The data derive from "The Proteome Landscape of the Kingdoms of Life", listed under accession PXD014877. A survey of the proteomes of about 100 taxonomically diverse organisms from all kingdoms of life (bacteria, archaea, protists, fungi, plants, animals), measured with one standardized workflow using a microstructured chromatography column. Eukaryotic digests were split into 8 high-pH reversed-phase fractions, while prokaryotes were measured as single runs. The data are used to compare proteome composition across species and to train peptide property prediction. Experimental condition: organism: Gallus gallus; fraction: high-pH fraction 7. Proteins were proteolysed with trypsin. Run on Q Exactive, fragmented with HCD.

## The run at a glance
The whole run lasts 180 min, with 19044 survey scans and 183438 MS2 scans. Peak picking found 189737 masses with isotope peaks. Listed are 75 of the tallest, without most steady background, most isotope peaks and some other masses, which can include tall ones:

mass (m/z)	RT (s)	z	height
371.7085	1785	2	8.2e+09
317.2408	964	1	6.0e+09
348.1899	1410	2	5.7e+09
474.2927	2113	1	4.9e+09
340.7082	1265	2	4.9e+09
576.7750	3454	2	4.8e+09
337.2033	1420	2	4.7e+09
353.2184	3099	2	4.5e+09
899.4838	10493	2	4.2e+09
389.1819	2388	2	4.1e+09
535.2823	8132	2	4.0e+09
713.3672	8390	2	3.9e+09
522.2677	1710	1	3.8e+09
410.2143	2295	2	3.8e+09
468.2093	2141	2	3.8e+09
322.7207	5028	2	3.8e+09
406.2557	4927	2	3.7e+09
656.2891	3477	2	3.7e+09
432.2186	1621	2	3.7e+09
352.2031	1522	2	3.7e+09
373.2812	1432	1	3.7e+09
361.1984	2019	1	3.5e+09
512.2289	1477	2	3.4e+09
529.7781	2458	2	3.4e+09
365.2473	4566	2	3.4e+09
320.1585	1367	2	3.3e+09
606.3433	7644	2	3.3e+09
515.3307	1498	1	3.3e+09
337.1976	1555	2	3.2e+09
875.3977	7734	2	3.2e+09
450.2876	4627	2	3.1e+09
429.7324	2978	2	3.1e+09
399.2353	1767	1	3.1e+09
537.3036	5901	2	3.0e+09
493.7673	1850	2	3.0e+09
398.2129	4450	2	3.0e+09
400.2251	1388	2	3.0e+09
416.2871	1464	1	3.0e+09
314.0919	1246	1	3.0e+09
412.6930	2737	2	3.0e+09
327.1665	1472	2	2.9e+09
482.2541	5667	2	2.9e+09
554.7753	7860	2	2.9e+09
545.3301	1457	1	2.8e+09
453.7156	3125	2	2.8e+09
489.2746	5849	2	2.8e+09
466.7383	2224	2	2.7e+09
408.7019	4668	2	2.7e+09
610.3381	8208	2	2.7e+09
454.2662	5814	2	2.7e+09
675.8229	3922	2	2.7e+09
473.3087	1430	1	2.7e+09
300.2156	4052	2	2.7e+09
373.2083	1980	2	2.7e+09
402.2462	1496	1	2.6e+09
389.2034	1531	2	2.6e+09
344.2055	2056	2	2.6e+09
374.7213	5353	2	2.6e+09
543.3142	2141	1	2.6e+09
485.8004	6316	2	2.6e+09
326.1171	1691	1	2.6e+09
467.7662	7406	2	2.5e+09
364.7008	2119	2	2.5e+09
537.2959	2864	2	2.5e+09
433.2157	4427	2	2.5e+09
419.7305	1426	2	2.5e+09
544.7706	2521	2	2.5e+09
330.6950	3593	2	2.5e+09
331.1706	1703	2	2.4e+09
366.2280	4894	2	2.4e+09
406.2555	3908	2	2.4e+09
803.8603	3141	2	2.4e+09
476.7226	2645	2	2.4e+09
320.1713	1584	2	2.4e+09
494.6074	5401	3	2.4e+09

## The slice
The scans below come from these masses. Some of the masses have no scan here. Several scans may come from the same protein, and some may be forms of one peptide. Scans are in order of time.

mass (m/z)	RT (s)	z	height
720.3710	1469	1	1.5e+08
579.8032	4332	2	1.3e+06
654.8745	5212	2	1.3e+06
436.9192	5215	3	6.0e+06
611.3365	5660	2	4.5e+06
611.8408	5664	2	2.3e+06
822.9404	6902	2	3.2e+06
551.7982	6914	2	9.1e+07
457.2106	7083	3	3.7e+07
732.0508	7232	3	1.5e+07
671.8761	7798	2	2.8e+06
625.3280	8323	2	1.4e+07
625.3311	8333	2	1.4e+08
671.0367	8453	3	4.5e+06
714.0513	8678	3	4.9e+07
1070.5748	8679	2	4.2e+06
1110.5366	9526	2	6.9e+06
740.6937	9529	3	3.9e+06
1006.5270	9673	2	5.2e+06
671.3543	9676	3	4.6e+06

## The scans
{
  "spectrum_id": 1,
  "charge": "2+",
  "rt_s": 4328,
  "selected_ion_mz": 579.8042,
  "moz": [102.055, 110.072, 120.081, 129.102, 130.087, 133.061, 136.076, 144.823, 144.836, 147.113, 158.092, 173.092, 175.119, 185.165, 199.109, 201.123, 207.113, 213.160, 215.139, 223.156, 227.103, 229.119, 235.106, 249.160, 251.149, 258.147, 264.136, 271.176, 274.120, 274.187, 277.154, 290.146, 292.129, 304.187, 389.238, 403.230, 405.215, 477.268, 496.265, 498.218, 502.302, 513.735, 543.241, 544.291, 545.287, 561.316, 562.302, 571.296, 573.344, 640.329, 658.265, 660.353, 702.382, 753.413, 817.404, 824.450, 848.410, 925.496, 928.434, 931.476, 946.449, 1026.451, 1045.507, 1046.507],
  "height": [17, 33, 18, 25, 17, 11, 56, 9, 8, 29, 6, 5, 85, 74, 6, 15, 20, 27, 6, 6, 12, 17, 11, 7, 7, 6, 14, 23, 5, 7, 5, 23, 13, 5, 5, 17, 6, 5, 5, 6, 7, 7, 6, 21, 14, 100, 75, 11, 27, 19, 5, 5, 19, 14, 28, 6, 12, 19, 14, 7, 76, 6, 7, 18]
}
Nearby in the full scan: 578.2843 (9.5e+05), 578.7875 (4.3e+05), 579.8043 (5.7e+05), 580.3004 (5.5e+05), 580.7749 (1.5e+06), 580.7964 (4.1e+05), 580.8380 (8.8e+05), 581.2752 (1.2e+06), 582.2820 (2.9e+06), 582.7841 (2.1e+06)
Peptide matches:
1) LVEDEAVIN[+0.9840]R (99%)
From: Dihydroorotate dehydrogenase (quinone), mitochondrial (DHODH, A0A8V0XXT5)
Ions assigned: [(102.055, "immonium E"), (158.092, "y1-17"), (175.119, "y1"), (185.165, "a2"), (213.160, "b2"), (290.146, "y2"), (403.230, "y3"), (502.302, "y4"), (571.296, "precursor-17^2+"), (573.344, "y5"), (702.382, "y6"), (817.404, "y7"), (928.434, "y8-18"), (946.449, "y8"), (1045.507, "y9")]

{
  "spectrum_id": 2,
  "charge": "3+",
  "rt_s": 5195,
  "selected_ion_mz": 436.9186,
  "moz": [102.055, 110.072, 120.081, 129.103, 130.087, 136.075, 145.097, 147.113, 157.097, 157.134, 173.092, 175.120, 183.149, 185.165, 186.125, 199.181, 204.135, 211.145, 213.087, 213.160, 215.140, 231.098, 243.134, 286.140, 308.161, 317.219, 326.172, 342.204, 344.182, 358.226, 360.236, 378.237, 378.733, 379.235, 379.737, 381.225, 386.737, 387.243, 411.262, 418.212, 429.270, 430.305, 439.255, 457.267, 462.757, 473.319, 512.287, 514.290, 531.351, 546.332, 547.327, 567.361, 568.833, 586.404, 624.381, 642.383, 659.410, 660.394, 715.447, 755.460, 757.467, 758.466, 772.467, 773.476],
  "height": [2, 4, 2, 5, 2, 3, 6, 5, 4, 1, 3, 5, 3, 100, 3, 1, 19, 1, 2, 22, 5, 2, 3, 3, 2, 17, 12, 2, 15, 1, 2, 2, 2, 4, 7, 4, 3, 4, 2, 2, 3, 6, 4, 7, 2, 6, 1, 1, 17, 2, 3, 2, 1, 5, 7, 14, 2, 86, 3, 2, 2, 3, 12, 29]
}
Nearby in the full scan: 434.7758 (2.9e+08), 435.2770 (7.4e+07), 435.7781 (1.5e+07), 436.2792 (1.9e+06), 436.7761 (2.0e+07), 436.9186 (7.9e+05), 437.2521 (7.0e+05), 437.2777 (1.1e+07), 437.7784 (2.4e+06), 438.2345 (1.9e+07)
Peptide matches:
1) TALVYHGPPVVR (90%)
From: Dihydroorotate dehydrogenase (quinone), mitochondrial (DHODH, A0A8V0XXT5)
Ions assigned: [(110.072, "immonium H"), (136.075, "immonium Y"), (145.097, "a2"), (173.092, "b2"), (175.120, "y1"), (381.225, "y7^2+"), (462.757, "y8^2+"), (512.287, "y9^2+"), (567.361, "y5"), (568.833, "y10^2+"), (624.381, "y6")]

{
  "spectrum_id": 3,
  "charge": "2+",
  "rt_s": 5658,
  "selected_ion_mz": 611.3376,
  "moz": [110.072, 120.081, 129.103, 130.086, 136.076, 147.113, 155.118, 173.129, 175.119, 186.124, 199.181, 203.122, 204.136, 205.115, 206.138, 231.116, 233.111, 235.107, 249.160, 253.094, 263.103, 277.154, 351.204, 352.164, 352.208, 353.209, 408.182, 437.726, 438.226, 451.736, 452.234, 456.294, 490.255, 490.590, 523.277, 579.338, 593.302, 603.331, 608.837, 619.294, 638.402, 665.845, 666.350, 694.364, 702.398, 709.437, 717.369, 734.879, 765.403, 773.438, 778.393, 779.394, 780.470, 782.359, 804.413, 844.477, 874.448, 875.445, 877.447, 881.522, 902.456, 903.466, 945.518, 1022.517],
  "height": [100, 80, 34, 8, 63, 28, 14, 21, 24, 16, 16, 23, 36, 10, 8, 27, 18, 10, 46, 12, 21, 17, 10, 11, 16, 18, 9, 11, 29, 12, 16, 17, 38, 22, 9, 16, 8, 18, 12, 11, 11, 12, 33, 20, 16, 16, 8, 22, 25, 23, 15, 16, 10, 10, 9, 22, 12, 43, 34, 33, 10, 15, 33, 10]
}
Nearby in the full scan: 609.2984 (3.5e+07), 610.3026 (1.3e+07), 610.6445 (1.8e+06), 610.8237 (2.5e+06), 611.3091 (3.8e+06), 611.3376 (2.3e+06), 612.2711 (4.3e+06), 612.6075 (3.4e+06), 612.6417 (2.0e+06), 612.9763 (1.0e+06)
Peptide matches:
1) LYTAAVM[+15.9949]PALR (95%)
From: Dihydroorotate dehydrogenase (quinone), mitochondrial (DHODH, A0A8V0XXT5)
Ions assigned: [(136.076, "immonium Y"), (175.119, "y1"), (249.160, "a2"), (277.154, "b2"), (456.294, "y4"), (579.338, "precursor-64^2+"), (603.331, "y5"), (638.402, "y6-64"), (702.398, "y6"), (709.437, "y7-64"), (773.438, "y7"), (780.470, "y8-64"), (844.477, "y8"), (881.522, "y9-64"), (945.518, "y9")]

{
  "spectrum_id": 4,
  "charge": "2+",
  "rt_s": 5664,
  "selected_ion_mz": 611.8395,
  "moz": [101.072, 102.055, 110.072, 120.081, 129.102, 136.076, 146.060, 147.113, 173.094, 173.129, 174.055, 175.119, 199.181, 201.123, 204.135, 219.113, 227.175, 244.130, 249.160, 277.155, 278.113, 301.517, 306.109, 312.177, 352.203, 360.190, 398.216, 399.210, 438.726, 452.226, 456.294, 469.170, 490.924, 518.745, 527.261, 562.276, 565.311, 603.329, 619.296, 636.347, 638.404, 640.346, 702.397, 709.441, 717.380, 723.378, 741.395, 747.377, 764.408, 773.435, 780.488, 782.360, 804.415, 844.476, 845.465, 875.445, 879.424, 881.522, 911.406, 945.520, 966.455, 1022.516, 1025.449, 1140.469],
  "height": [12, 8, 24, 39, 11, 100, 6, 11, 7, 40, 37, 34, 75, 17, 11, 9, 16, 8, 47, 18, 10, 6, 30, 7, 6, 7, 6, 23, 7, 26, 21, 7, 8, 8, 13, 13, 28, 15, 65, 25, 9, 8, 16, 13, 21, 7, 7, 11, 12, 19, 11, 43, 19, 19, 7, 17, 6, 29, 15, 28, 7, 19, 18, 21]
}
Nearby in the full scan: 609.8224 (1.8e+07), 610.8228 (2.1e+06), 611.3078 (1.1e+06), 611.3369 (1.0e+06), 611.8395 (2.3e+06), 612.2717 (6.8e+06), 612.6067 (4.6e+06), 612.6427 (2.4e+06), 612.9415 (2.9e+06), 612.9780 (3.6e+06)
Peptide matches:
1) LYTAAVM[+15.9949]PALR at M+1 (99%)
From: Dihydroorotate dehydrogenase (quinone), mitochondrial (DHODH, A0A8V0XXT5)
Ions assigned: [(136.076, "immonium Y"), (175.119, "y1"), (244.130, "TAA internal"), (249.160, "a2"), (277.155, "b2"), (360.190, "b3-18"), (456.294, "y4"), (603.329, "y5"), (638.404, "y6-64"), (702.397, "y6"), (709.441, "y7-64"), (773.435, "y7"), (844.476, "y8"), (881.522, "y9-64"), (945.520, "y9")]

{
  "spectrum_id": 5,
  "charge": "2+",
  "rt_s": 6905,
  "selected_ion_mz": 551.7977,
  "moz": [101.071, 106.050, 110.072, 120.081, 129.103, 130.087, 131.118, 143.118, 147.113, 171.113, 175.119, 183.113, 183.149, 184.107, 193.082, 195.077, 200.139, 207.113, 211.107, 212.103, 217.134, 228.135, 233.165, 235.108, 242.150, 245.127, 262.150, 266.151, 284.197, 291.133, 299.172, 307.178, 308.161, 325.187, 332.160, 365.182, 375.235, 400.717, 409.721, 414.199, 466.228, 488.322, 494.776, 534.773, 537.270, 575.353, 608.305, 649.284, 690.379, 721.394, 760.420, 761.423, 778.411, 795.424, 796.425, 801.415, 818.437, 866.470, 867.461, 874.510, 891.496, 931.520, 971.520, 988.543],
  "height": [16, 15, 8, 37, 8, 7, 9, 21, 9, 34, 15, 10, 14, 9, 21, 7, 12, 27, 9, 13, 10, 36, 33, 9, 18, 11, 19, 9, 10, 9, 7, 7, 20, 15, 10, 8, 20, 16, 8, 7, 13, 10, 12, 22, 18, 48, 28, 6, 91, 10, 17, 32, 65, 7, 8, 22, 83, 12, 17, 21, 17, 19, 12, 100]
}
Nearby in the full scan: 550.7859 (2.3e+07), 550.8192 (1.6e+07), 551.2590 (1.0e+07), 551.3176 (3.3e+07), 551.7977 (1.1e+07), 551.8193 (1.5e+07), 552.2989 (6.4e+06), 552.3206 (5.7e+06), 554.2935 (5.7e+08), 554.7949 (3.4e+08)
Peptide matches:
1) NPIGLAAGFDK (35%)
2) NPIGIAAGFDK (30%)
3) NPLGLAAGFDK (30%)
I/L variants: identical fragment masses.
From: Dihydroorotate dehydrogenase (quinone), mitochondrial (DHODH, A0A8V0XXT5) (or a close relative)
Ions assigned, taking the likeliest candidate: [(120.081, "immonium F"), (129.103, "y1-18"), (130.087, "y1-17"), (147.113, "y1"), (184.107, "a2"), (195.077, "b2-17"), (212.103, "b2"), (242.150, "GLA internal"), (284.197, "IGL internal"), (307.178, "b3-18"), (308.161, "b3-17"), (325.187, "b3"), (365.182, "b4-17"), (466.228, "y4"), (494.776, "y10^2+"), (537.270, "y5"), (608.305, "y6"), (721.394, "y7"), (778.411, "y8"), (891.496, "y9"), (971.520, "y10-17"), (988.543, "y10")]

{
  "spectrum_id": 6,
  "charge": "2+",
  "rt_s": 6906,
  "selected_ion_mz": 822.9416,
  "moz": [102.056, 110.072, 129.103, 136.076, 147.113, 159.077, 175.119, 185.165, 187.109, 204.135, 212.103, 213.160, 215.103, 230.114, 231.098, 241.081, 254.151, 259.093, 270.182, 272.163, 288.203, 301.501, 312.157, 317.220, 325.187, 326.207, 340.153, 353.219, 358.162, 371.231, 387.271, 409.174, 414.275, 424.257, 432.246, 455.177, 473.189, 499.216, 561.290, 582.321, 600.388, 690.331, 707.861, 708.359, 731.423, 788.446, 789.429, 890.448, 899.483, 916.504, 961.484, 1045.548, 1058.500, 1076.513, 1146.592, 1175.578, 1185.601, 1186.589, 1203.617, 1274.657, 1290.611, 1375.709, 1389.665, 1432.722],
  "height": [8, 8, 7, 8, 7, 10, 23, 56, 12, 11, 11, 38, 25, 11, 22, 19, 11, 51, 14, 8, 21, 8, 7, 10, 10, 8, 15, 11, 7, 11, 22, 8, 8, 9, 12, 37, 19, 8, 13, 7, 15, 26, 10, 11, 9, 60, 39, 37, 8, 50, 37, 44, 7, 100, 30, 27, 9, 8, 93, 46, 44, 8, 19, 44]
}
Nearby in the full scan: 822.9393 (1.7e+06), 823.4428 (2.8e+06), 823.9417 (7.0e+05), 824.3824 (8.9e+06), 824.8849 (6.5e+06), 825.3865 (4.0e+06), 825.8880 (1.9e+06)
Peptide matches:
1) VLGTAGTEQGMNVVLR (99%)
From: Quinone oxidoreductase (RCJMB04_33h20, Q5ZHT3)
Ions assigned: [(102.056, "immonium E"), (159.077, "GT internal"), (175.119, "y1"), (185.165, "a2"), (212.103, "GTA-18 internal"), (213.160, "b2"), (230.114, "GTA internal"), (231.098, "TE internal"), (254.151, "LGT-18 internal"), (270.182, "b3"), (272.163, "LGT internal"), (288.203, "y2"), (353.219, "b4-18"), (371.231, "b4"), (387.271, "y3"), (424.257, "b5-18"), (582.321, "b7-18"), (600.388, "y5"), (707.861, "y14-18^2+"), (708.359, "y14-17^2+"), (731.423, "y6"), (788.446, "y7"), (899.483, "y8-17"), (916.504, "y8"), (1045.548, "y9"), (1146.592, "y10"), (1185.601, "y11-18"), (1186.589, "y11-17"), (1203.617, "y11"), (1274.657, "y12"), (1375.709, "y13"), (1432.722, "y14")]

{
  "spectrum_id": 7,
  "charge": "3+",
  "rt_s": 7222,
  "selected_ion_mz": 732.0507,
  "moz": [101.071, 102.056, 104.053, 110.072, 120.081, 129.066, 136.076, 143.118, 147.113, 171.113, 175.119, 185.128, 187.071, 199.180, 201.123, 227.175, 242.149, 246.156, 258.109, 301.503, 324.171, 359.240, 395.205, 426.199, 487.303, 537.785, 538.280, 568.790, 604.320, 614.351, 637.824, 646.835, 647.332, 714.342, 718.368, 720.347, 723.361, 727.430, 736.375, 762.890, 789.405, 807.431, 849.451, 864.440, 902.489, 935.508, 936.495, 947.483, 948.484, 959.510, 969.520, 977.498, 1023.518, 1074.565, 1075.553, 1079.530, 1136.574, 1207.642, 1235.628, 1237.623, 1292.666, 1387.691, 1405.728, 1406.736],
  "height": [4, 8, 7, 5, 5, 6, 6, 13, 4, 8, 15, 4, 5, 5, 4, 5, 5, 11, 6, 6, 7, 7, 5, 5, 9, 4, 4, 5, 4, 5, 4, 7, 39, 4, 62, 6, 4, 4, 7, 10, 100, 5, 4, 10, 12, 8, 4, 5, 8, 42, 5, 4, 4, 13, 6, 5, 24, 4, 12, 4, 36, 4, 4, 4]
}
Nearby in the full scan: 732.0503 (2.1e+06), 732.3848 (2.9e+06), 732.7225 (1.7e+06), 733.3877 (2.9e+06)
Peptide matches:
1) AGESVLIHGASGGVGIAAC[+57.0215]QIAR (99%)
From: Quinone oxidoreductase (RCJMB04_33h20, Q5ZHT3)
Ions assigned: [(101.071, "a2"), (102.056, "immonium E"), (110.072, "immonium H"), (129.066, "b2"), (143.118, "GI-28 internal"), (171.113, "GI internal"), (175.119, "y1"), (185.128, "IA internal"), (187.071, "GE internal"), (199.180, "LI-28 internal"), (227.175, "LI internal"), (242.149, "QI internal"), (246.156, "y2"), (258.109, "b3"), (324.171, "y5^2+"), (359.240, "y3"), (395.205, "y7^2+"), (426.199, "b5-18"), (487.303, "y4"), (568.790, "b13^2+"), (637.824, "b15-18^2+"), (646.835, "b15^2+"), (647.332, "y5"), (718.368, "y6"), (762.890, "y16^2+"), (789.405, "y7"), (807.431, "b8"), (902.489, "y8"), (935.508, "b10"), (959.510, "y9"), (1136.574, "b13"), (1207.642, "a14"), (1235.628, "b14"), (1292.666, "b15"), (1405.728, "b16"), (1406.736, "b16 isotope")]

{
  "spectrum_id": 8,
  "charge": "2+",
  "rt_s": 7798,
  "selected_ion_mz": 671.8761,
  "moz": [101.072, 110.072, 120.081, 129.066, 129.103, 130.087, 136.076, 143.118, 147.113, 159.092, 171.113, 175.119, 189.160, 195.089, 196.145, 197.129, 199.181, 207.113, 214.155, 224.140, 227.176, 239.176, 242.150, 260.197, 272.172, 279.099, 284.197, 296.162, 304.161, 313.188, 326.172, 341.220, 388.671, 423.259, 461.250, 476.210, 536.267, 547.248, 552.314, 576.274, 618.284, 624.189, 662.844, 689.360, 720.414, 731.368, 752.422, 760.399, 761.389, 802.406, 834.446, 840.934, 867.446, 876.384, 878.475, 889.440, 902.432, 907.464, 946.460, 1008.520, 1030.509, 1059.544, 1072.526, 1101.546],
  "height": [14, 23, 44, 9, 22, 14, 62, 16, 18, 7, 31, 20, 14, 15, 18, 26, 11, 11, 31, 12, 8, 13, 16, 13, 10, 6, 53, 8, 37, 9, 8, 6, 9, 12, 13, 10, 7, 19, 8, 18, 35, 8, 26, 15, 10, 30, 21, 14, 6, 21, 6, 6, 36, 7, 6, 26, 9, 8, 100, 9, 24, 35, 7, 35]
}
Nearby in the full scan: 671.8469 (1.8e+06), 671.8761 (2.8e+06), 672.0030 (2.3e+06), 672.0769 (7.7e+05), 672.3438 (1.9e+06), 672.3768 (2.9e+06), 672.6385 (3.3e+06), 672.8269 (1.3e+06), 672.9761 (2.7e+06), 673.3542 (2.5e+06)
Peptide matches:
1) GLLLGSALAAGDER (90%)
From: Dihydroorotate dehydrogenase (quinone), mitochondrial (DHODH, A0A8V0XXT5)
Ions assigned: [(143.118, "a2"), (171.113, "b2"), (175.119, "y1"), (284.197, "b3"), (304.161, "y2"), (313.188, "LAAG internal"), (476.210, "y4"), (547.248, "y5"), (618.284, "y6"), (731.368, "y7"), (802.406, "y8"), (889.440, "y9"), (946.460, "y10"), (1059.544, "y11")]

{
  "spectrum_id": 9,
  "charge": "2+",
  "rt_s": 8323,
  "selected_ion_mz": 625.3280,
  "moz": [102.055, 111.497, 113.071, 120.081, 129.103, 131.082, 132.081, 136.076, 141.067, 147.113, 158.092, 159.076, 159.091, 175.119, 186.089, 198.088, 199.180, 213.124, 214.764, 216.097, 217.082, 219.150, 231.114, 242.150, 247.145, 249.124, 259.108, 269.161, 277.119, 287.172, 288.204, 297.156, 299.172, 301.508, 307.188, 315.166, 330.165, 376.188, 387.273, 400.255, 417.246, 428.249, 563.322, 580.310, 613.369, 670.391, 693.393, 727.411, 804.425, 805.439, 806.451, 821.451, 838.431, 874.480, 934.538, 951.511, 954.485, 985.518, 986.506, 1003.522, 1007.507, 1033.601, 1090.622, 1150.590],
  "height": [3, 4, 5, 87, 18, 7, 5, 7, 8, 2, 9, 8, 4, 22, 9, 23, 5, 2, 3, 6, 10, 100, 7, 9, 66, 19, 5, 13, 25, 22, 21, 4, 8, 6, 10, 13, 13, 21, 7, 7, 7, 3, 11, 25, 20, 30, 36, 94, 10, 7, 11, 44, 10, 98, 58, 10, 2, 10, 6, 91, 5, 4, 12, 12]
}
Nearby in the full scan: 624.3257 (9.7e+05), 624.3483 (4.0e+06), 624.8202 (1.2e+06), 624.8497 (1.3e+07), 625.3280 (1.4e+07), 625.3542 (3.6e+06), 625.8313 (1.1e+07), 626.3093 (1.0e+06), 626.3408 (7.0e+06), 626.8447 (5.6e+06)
Peptide matches:
1) VFEFGGPEVLR (90%)
From: Quinone oxidoreductase (RCJMB04_33h20, Q5ZHT3)
Ions assigned: [(102.055, "immonium E"), (120.081, "immonium F"), (158.092, "y1-17"), (175.119, "y1"), (219.150, "a2"), (247.145, "b2"), (249.124, "FE-28 internal"), (259.108, "FE-18 internal"), (277.119, "FE internal"), (288.204, "y2"), (307.188, "y5^2+"), (376.188, "b3"), (387.273, "y3"), (613.369, "y5"), (670.391, "y6"), (727.411, "y7"), (874.480, "y8"), (985.518, "y9-18"), (986.506, "y9-17"), (1003.522, "y9"), (1150.590, "y10")]
Apparently also in the isolation window: GTGVLQLYELR, 2+, precursor 624.85. Ions: b2 159.076, b3 216.097, b4 315.166, y3 417.246, b5 428.249, y4 580.310, y5 693.393, y6 821.451, y7 934.538, y8 1033.601, y9 1090.622

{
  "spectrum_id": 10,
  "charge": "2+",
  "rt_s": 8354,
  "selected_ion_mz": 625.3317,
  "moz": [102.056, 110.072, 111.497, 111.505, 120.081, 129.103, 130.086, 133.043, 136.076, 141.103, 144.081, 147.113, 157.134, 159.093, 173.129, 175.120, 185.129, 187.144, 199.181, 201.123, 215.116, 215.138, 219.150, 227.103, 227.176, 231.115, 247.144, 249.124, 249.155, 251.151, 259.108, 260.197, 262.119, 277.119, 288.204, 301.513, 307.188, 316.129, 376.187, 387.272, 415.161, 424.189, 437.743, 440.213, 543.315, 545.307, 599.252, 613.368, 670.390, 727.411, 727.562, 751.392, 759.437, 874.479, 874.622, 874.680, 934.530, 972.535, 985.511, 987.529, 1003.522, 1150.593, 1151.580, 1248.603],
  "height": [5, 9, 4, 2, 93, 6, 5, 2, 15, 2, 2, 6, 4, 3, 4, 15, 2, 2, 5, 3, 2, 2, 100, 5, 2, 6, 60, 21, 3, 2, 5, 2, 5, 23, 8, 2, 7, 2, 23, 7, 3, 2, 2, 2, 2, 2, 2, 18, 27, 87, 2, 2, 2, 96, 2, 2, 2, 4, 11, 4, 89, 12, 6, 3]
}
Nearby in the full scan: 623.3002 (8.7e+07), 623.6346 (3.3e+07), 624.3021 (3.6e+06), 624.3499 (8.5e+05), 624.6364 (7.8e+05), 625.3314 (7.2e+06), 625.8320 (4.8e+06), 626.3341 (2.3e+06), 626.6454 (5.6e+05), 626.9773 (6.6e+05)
Same precursor as scan 9. Recurring here: that scan's y3, y5, y5^2+, y6, y7, y8, y9 and y10.
Peptide matches:
1) VFEFGGPEVLR (99%)
From: Quinone oxidoreductase (RCJMB04_33h20, Q5ZHT3)
Ions assigned: [(102.056, "immonium E"), (120.081, "immonium F"), (175.120, "y1"), (219.150, "a2"), (227.103, "PE internal"), (247.144, "b2"), (249.124, "FE-28 internal"), (259.108, "FE-18 internal"), (262.119, "FGG internal"), (277.119, "FE internal"), (288.204, "y2"), (307.188, "y5^2+"), (376.187, "b3"), (387.272, "y3"), (424.189, "FEF internal"), (437.743, "y8^2+"), (613.368, "y5"), (670.390, "y6"), (727.411, "y7"), (874.479, "y8"), (985.511, "y9-18"), (1003.522, "y9"), (1150.593, "y10")]

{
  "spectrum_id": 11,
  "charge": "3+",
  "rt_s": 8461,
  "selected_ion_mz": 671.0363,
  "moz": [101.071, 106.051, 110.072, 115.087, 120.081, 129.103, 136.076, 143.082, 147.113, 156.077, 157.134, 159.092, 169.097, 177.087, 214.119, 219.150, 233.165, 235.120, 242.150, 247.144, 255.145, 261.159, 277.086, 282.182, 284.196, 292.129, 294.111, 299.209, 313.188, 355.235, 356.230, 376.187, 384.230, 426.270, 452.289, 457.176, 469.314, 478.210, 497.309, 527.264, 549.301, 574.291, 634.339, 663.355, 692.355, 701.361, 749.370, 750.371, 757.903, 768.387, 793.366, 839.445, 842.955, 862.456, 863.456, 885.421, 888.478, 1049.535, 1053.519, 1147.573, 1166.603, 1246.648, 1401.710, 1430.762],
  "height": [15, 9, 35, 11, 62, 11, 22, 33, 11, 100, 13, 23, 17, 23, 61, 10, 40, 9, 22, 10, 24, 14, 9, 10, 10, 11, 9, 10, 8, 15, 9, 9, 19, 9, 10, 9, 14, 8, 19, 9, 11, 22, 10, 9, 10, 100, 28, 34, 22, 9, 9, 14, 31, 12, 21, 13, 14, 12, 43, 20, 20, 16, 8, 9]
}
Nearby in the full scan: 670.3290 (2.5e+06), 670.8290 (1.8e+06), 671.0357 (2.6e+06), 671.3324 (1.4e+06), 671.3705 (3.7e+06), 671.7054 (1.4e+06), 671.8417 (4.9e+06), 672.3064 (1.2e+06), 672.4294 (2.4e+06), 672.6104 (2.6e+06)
Peptide matches:
1) AAALGLLPPARPDSPSLEVH (90%)
From: Dihydroorotate dehydrogenase (quinone), mitochondrial (DHODH, A0A8V0XXT5)
Ions assigned: [(110.072, "immonium H"), (115.087, "a2"), (143.082, "b2"), (156.077, "y1"), (169.097, "PA internal"), (214.119, "b3"), (242.150, "ALG internal"), (255.145, "y2"), (284.196, "LGL internal"), (313.188, "AALG internal"), (355.235, "ALGL internal"), (469.314, "a6"), (497.309, "b6"), (692.355, "y13-18^2+"), (701.361, "y13^2+"), (757.903, "y14^2+"), (768.387, "y7"), (842.955, "y16^2+"), (1401.710, "y13")]

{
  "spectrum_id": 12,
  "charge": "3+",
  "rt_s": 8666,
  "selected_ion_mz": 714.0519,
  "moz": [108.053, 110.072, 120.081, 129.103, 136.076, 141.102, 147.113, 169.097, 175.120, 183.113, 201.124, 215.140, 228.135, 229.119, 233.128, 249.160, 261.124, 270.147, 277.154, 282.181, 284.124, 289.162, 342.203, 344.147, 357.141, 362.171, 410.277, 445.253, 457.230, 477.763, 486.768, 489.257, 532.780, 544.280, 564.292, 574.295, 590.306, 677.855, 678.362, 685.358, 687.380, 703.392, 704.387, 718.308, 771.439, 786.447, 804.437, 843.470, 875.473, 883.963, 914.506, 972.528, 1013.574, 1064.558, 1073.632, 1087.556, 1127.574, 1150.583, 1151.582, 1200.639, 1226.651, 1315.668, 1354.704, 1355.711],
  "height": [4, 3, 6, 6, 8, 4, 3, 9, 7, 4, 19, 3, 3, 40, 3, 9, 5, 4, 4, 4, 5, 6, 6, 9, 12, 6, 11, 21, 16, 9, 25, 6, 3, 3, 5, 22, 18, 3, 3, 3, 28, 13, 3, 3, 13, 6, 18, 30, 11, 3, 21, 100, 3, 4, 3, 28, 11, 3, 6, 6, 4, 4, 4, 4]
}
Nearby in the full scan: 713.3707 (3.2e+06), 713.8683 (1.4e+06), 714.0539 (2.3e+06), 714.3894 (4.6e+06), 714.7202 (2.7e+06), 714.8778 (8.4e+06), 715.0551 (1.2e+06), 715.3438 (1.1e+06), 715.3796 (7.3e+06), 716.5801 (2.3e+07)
Peptide matches:
1) KPALPYTPGSDVAGVIEGVGGR (99%)
From: Quinone oxidoreductase (RCJMB04_33h20, Q5ZHT3)
Ions assigned: [(136.076, "immonium Y"), (175.120, "y1"), (228.135, "VAG internal"), (282.181, "PAL internal"), (289.162, "y3"), (357.141, "PGSD internal"), (362.171, "PYT internal"), (410.277, "b4"), (445.253, "y5"), (564.292, "b11^2+"), (574.295, "y6"), (677.855, "b14^2+"), (678.362, "b14^2+ isotope"), (685.358, "y15^2+"), (687.380, "y7"), (771.439, "b7"), (786.447, "y8"), (843.470, "y9"), (914.506, "y10"), (1013.574, "y11"), (1127.574, "b11"), (1226.651, "b12"), (1354.704, "b14"), (1355.711, "b14 isotope")]
Apparently also in the isolation window: LDIDPATITWQR, 2+, precursor 714.88. Ions: b2 229.119, b3 342.203, b4 457.230, y3 489.257, y4 590.306, y5 703.392, y6 804.437, y7 875.473, y8 972.528, y9 1087.556, y10 1200.639, y11 1315.668

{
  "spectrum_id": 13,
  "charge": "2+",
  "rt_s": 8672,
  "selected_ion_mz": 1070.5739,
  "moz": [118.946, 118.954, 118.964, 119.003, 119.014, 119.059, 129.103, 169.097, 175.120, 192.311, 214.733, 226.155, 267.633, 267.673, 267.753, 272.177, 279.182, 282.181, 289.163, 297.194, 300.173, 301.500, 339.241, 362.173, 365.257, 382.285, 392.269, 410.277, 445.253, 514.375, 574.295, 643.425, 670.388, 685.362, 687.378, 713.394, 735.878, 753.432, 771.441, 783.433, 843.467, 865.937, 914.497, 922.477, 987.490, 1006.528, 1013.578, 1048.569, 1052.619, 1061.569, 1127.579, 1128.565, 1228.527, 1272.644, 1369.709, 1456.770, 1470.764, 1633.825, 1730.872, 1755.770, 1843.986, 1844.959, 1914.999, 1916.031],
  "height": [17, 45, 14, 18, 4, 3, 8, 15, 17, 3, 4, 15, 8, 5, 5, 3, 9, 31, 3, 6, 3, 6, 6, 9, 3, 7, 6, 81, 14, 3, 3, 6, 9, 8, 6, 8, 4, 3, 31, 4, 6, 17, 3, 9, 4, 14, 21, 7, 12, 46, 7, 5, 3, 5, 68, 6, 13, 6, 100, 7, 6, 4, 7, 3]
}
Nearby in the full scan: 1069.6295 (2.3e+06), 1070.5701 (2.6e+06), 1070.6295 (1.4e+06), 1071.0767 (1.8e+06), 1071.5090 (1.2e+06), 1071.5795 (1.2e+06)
The same neutral mass as scan 12, in a different charge state and at about the same time. Shared peaks include that scan's y3, y5, y6, y7, y9, y10, y11 and y15^2+.
Peptide matches:
1) KPALPYTPGSDVAGVIEGVGGR (99%)
From: Quinone oxidoreductase (RCJMB04_33h20, Q5ZHT3)
Ions assigned: [(169.097, "PA internal"), (175.120, "y1"), (226.155, "b2"), (279.182, "b3-18"), (282.181, "PAL internal"), (289.163, "y3"), (297.194, "b3"), (362.173, "PYT internal"), (392.269, "b4-18"), (410.277, "b4"), (445.253, "y5"), (574.295, "y6"), (670.388, "b6"), (685.362, "y15^2+"), (687.378, "y7"), (735.878, "y16^2+"), (753.432, "b7-18"), (771.441, "b7"), (843.467, "y9"), (865.937, "y18^2+"), (914.497, "y10"), (922.477, "y19^2+"), (1006.528, "y21^2+"), (1013.578, "y11"), (1061.569, "precursor-18^2+"), (1127.579, "b11"), (1272.644, "y14"), (1369.709, "y15"), (1470.764, "y16"), (1633.825, "y17"), (1730.872, "y18"), (1914.999, "y20")]

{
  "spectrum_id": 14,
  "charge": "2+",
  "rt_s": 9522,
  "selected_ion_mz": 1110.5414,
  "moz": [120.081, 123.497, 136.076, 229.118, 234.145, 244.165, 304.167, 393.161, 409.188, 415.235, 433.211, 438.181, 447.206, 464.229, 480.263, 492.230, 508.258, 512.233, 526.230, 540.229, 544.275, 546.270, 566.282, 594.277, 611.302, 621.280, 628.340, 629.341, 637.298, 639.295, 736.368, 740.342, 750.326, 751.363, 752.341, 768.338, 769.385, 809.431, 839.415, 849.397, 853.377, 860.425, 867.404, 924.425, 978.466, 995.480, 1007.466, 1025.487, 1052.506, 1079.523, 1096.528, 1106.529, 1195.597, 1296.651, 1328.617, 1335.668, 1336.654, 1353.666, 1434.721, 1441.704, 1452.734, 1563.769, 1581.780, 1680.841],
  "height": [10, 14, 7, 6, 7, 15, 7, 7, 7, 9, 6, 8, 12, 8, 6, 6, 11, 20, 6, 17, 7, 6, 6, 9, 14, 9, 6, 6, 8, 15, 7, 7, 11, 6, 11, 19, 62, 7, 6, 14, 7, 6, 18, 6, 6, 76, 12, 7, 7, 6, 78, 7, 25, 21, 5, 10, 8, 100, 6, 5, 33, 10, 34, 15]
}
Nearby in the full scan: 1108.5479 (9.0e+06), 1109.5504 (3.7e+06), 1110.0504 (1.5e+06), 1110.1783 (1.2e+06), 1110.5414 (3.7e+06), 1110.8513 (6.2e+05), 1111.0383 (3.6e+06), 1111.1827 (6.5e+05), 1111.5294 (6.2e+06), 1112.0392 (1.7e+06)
Peptide matches:
1) MGFGFVEVGTVTPEPQEGNPK (99%)
From: Dihydroorotate dehydrogenase (quinone), mitochondrial (DHODH, A0A8V0XXT5)
Ions assigned: [(120.081, "immonium F"), (229.118, "VE internal"), (244.165, "y2"), (304.167, "GFV internal"), (393.161, "b4"), (409.188, "GFGF internal"), (415.235, "y4"), (433.211, "GFVE internal"), (512.233, "a5"), (526.230, "PQEGN internal"), (540.229, "b5"), (544.275, "y5"), (611.302, "a6"), (621.280, "b6-18"), (639.295, "b6"), (740.342, "a7"), (750.326, "b7-18"), (768.338, "b7"), (769.385, "y7"), (839.415, "a8"), (849.397, "b8-18"), (867.404, "b8"), (924.425, "b9"), (978.466, "y9-17"), (995.480, "y9"), (1007.466, "b10-18"), (1025.487, "b10"), (1096.528, "y10"), (1106.529, "b11-18"), (1195.597, "y11"), (1296.651, "y12"), (1335.668, "y13-18"), (1336.654, "y13-17"), (1353.666, "y13"), (1434.721, "y14-18"), (1452.734, "y14"), (1563.769, "y15-18"), (1581.780, "y15"), (1680.841, "y16")]

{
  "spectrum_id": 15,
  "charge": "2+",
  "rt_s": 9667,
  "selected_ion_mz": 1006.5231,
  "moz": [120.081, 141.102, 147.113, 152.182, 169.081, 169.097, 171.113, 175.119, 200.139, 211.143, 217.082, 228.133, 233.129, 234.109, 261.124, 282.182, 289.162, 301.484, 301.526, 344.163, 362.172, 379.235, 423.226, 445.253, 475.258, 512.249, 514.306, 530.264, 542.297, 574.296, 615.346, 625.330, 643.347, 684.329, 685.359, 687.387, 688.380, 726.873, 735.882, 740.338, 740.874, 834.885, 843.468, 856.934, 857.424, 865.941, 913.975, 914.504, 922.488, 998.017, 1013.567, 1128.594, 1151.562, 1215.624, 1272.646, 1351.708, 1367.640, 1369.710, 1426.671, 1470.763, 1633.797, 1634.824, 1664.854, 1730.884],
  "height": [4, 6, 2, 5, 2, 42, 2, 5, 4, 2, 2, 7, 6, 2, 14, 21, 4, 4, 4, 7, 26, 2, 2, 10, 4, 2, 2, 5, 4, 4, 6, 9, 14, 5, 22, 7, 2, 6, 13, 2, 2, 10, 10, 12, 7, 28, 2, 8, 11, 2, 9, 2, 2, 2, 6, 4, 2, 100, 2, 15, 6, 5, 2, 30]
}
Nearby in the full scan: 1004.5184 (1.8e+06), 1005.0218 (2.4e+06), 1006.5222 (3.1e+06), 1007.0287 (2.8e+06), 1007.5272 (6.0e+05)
Compared with scan 13, this peptide measures about 128.10 Da lighter. The peaks in common include scan 13's y14, y15, y15^2+, y16, y16^2+, y18, y18^2+ and y19^2+. Shifted by that mass: scan 13's b3 to 169.097 (b2 here), b4 to 282.182 (b3 here), b6 to 542.297 (b5 here), b7 to 643.347 (b6 here).
Peptide matches:
1) PALPYTPGSDVAGVIEGVGGR (99%)
From: Quinone oxidoreductase (RCJMB04_33h20, Q5ZHT3)
Ions assigned: [(141.102, "a2"), (169.097, "b2"), (171.113, "VA internal"), (175.119, "y1"), (211.143, "LP internal"), (228.133, "VAG internal"), (233.129, "PY-28 internal"), (261.124, "PY internal"), (282.182, "b3"), (289.162, "y3"), (344.163, "PYT-18 internal"), (362.172, "PYT internal"), (379.235, "b4"), (445.253, "y5"), (475.258, "LPYT internal"), (514.306, "a5"), (542.297, "b5"), (574.296, "y6"), (625.330, "b6-18"), (643.347, "b6"), (685.359, "y15^2+"), (687.387, "y7"), (726.873, "y16-18^2+"), (735.882, "y16^2+"), (843.468, "y9"), (856.934, "y18-18^2+"), (857.424, "y18-17^2+"), (865.941, "y18^2+"), (913.975, "y19-17^2+"), (914.504, "y10"), (922.488, "y19^2+"), (998.017, "precursor-17^2+"), (1013.567, "y11"), (1128.594, "y12"), (1151.562, "b12-18"), (1215.624, "y13"), (1272.646, "y14"), (1351.708, "y15-18"), (1369.710, "y15"), (1470.763, "y16"), (1730.884, "y18")]

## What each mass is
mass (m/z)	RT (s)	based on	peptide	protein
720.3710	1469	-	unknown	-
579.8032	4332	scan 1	LVEDEAVIN[+0.9840]R	DHODH
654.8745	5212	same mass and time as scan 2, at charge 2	TALVYHGPPVVR	DHODH
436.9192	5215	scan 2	TALVYHGPPVVR	DHODH
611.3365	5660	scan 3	LYTAAVM[+15.9949]PALR	DHODH
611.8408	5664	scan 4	LYTAAVM[+15.9949]PALR at M+1	DHODH
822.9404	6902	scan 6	VLGTAGTEQGMNVVLR	Quinone oxidoreductase (Q5ZHT3)
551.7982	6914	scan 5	NPIGLAAGFDK (I or L uncertain)	DHODH (or a close relative)
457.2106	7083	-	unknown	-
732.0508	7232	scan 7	AGESVLIHGASGGVGIAAC[+57.0215]QIAR	Quinone oxidoreductase (Q5ZHT3)
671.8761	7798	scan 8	GLLLGSALAAGDER	DHODH
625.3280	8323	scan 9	VFEFGGPEVLR	Quinone oxidoreductase (Q5ZHT3)
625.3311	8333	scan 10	VFEFGGPEVLR	Quinone oxidoreductase (Q5ZHT3)
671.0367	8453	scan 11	AAALGLLPPARPDSPSLEVH	DHODH
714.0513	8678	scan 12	KPALPYTPGSDVAGVIEGVGGR	Quinone oxidoreductase (Q5ZHT3)
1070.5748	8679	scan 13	KPALPYTPGSDVAGVIEGVGGR	Quinone oxidoreductase (Q5ZHT3)
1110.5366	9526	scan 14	MGFGFVEVGTVTPEPQEGNPK	DHODH
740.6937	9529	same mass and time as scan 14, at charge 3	MGFGFVEVGTVTPEPQEGNPK	DHODH
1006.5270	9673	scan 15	PALPYTPGSDVAGVIEGVGGR	Quinone oxidoreductase (Q5ZHT3)
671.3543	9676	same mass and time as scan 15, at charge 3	PALPYTPGSDVAGVIEGVGGR	Quinone oxidoreductase (Q5ZHT3)

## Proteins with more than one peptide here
- Scans 1, 2, 3, 4, 5, 8, 11 and 14: 7 peptides of Dihydroorotate dehydrogenase (quinone), mitochondrial (DHODH, A0A8V0XXT5). These scans cover residues 16-40, 54-73, 81-91, 102-122, 128-137 and 400-411 of its 439 residues. 1 of the peptides could also come from a close relative.
- Scans 6, 7, 9, 10, 12, 13 and 15: 5 peptides of Quinone oxidoreductase (RCJMB04_33h20, Q5ZHT3). These scans cover residues 15-25, 64-85, 150-172 and 178-193 of its 331 residues.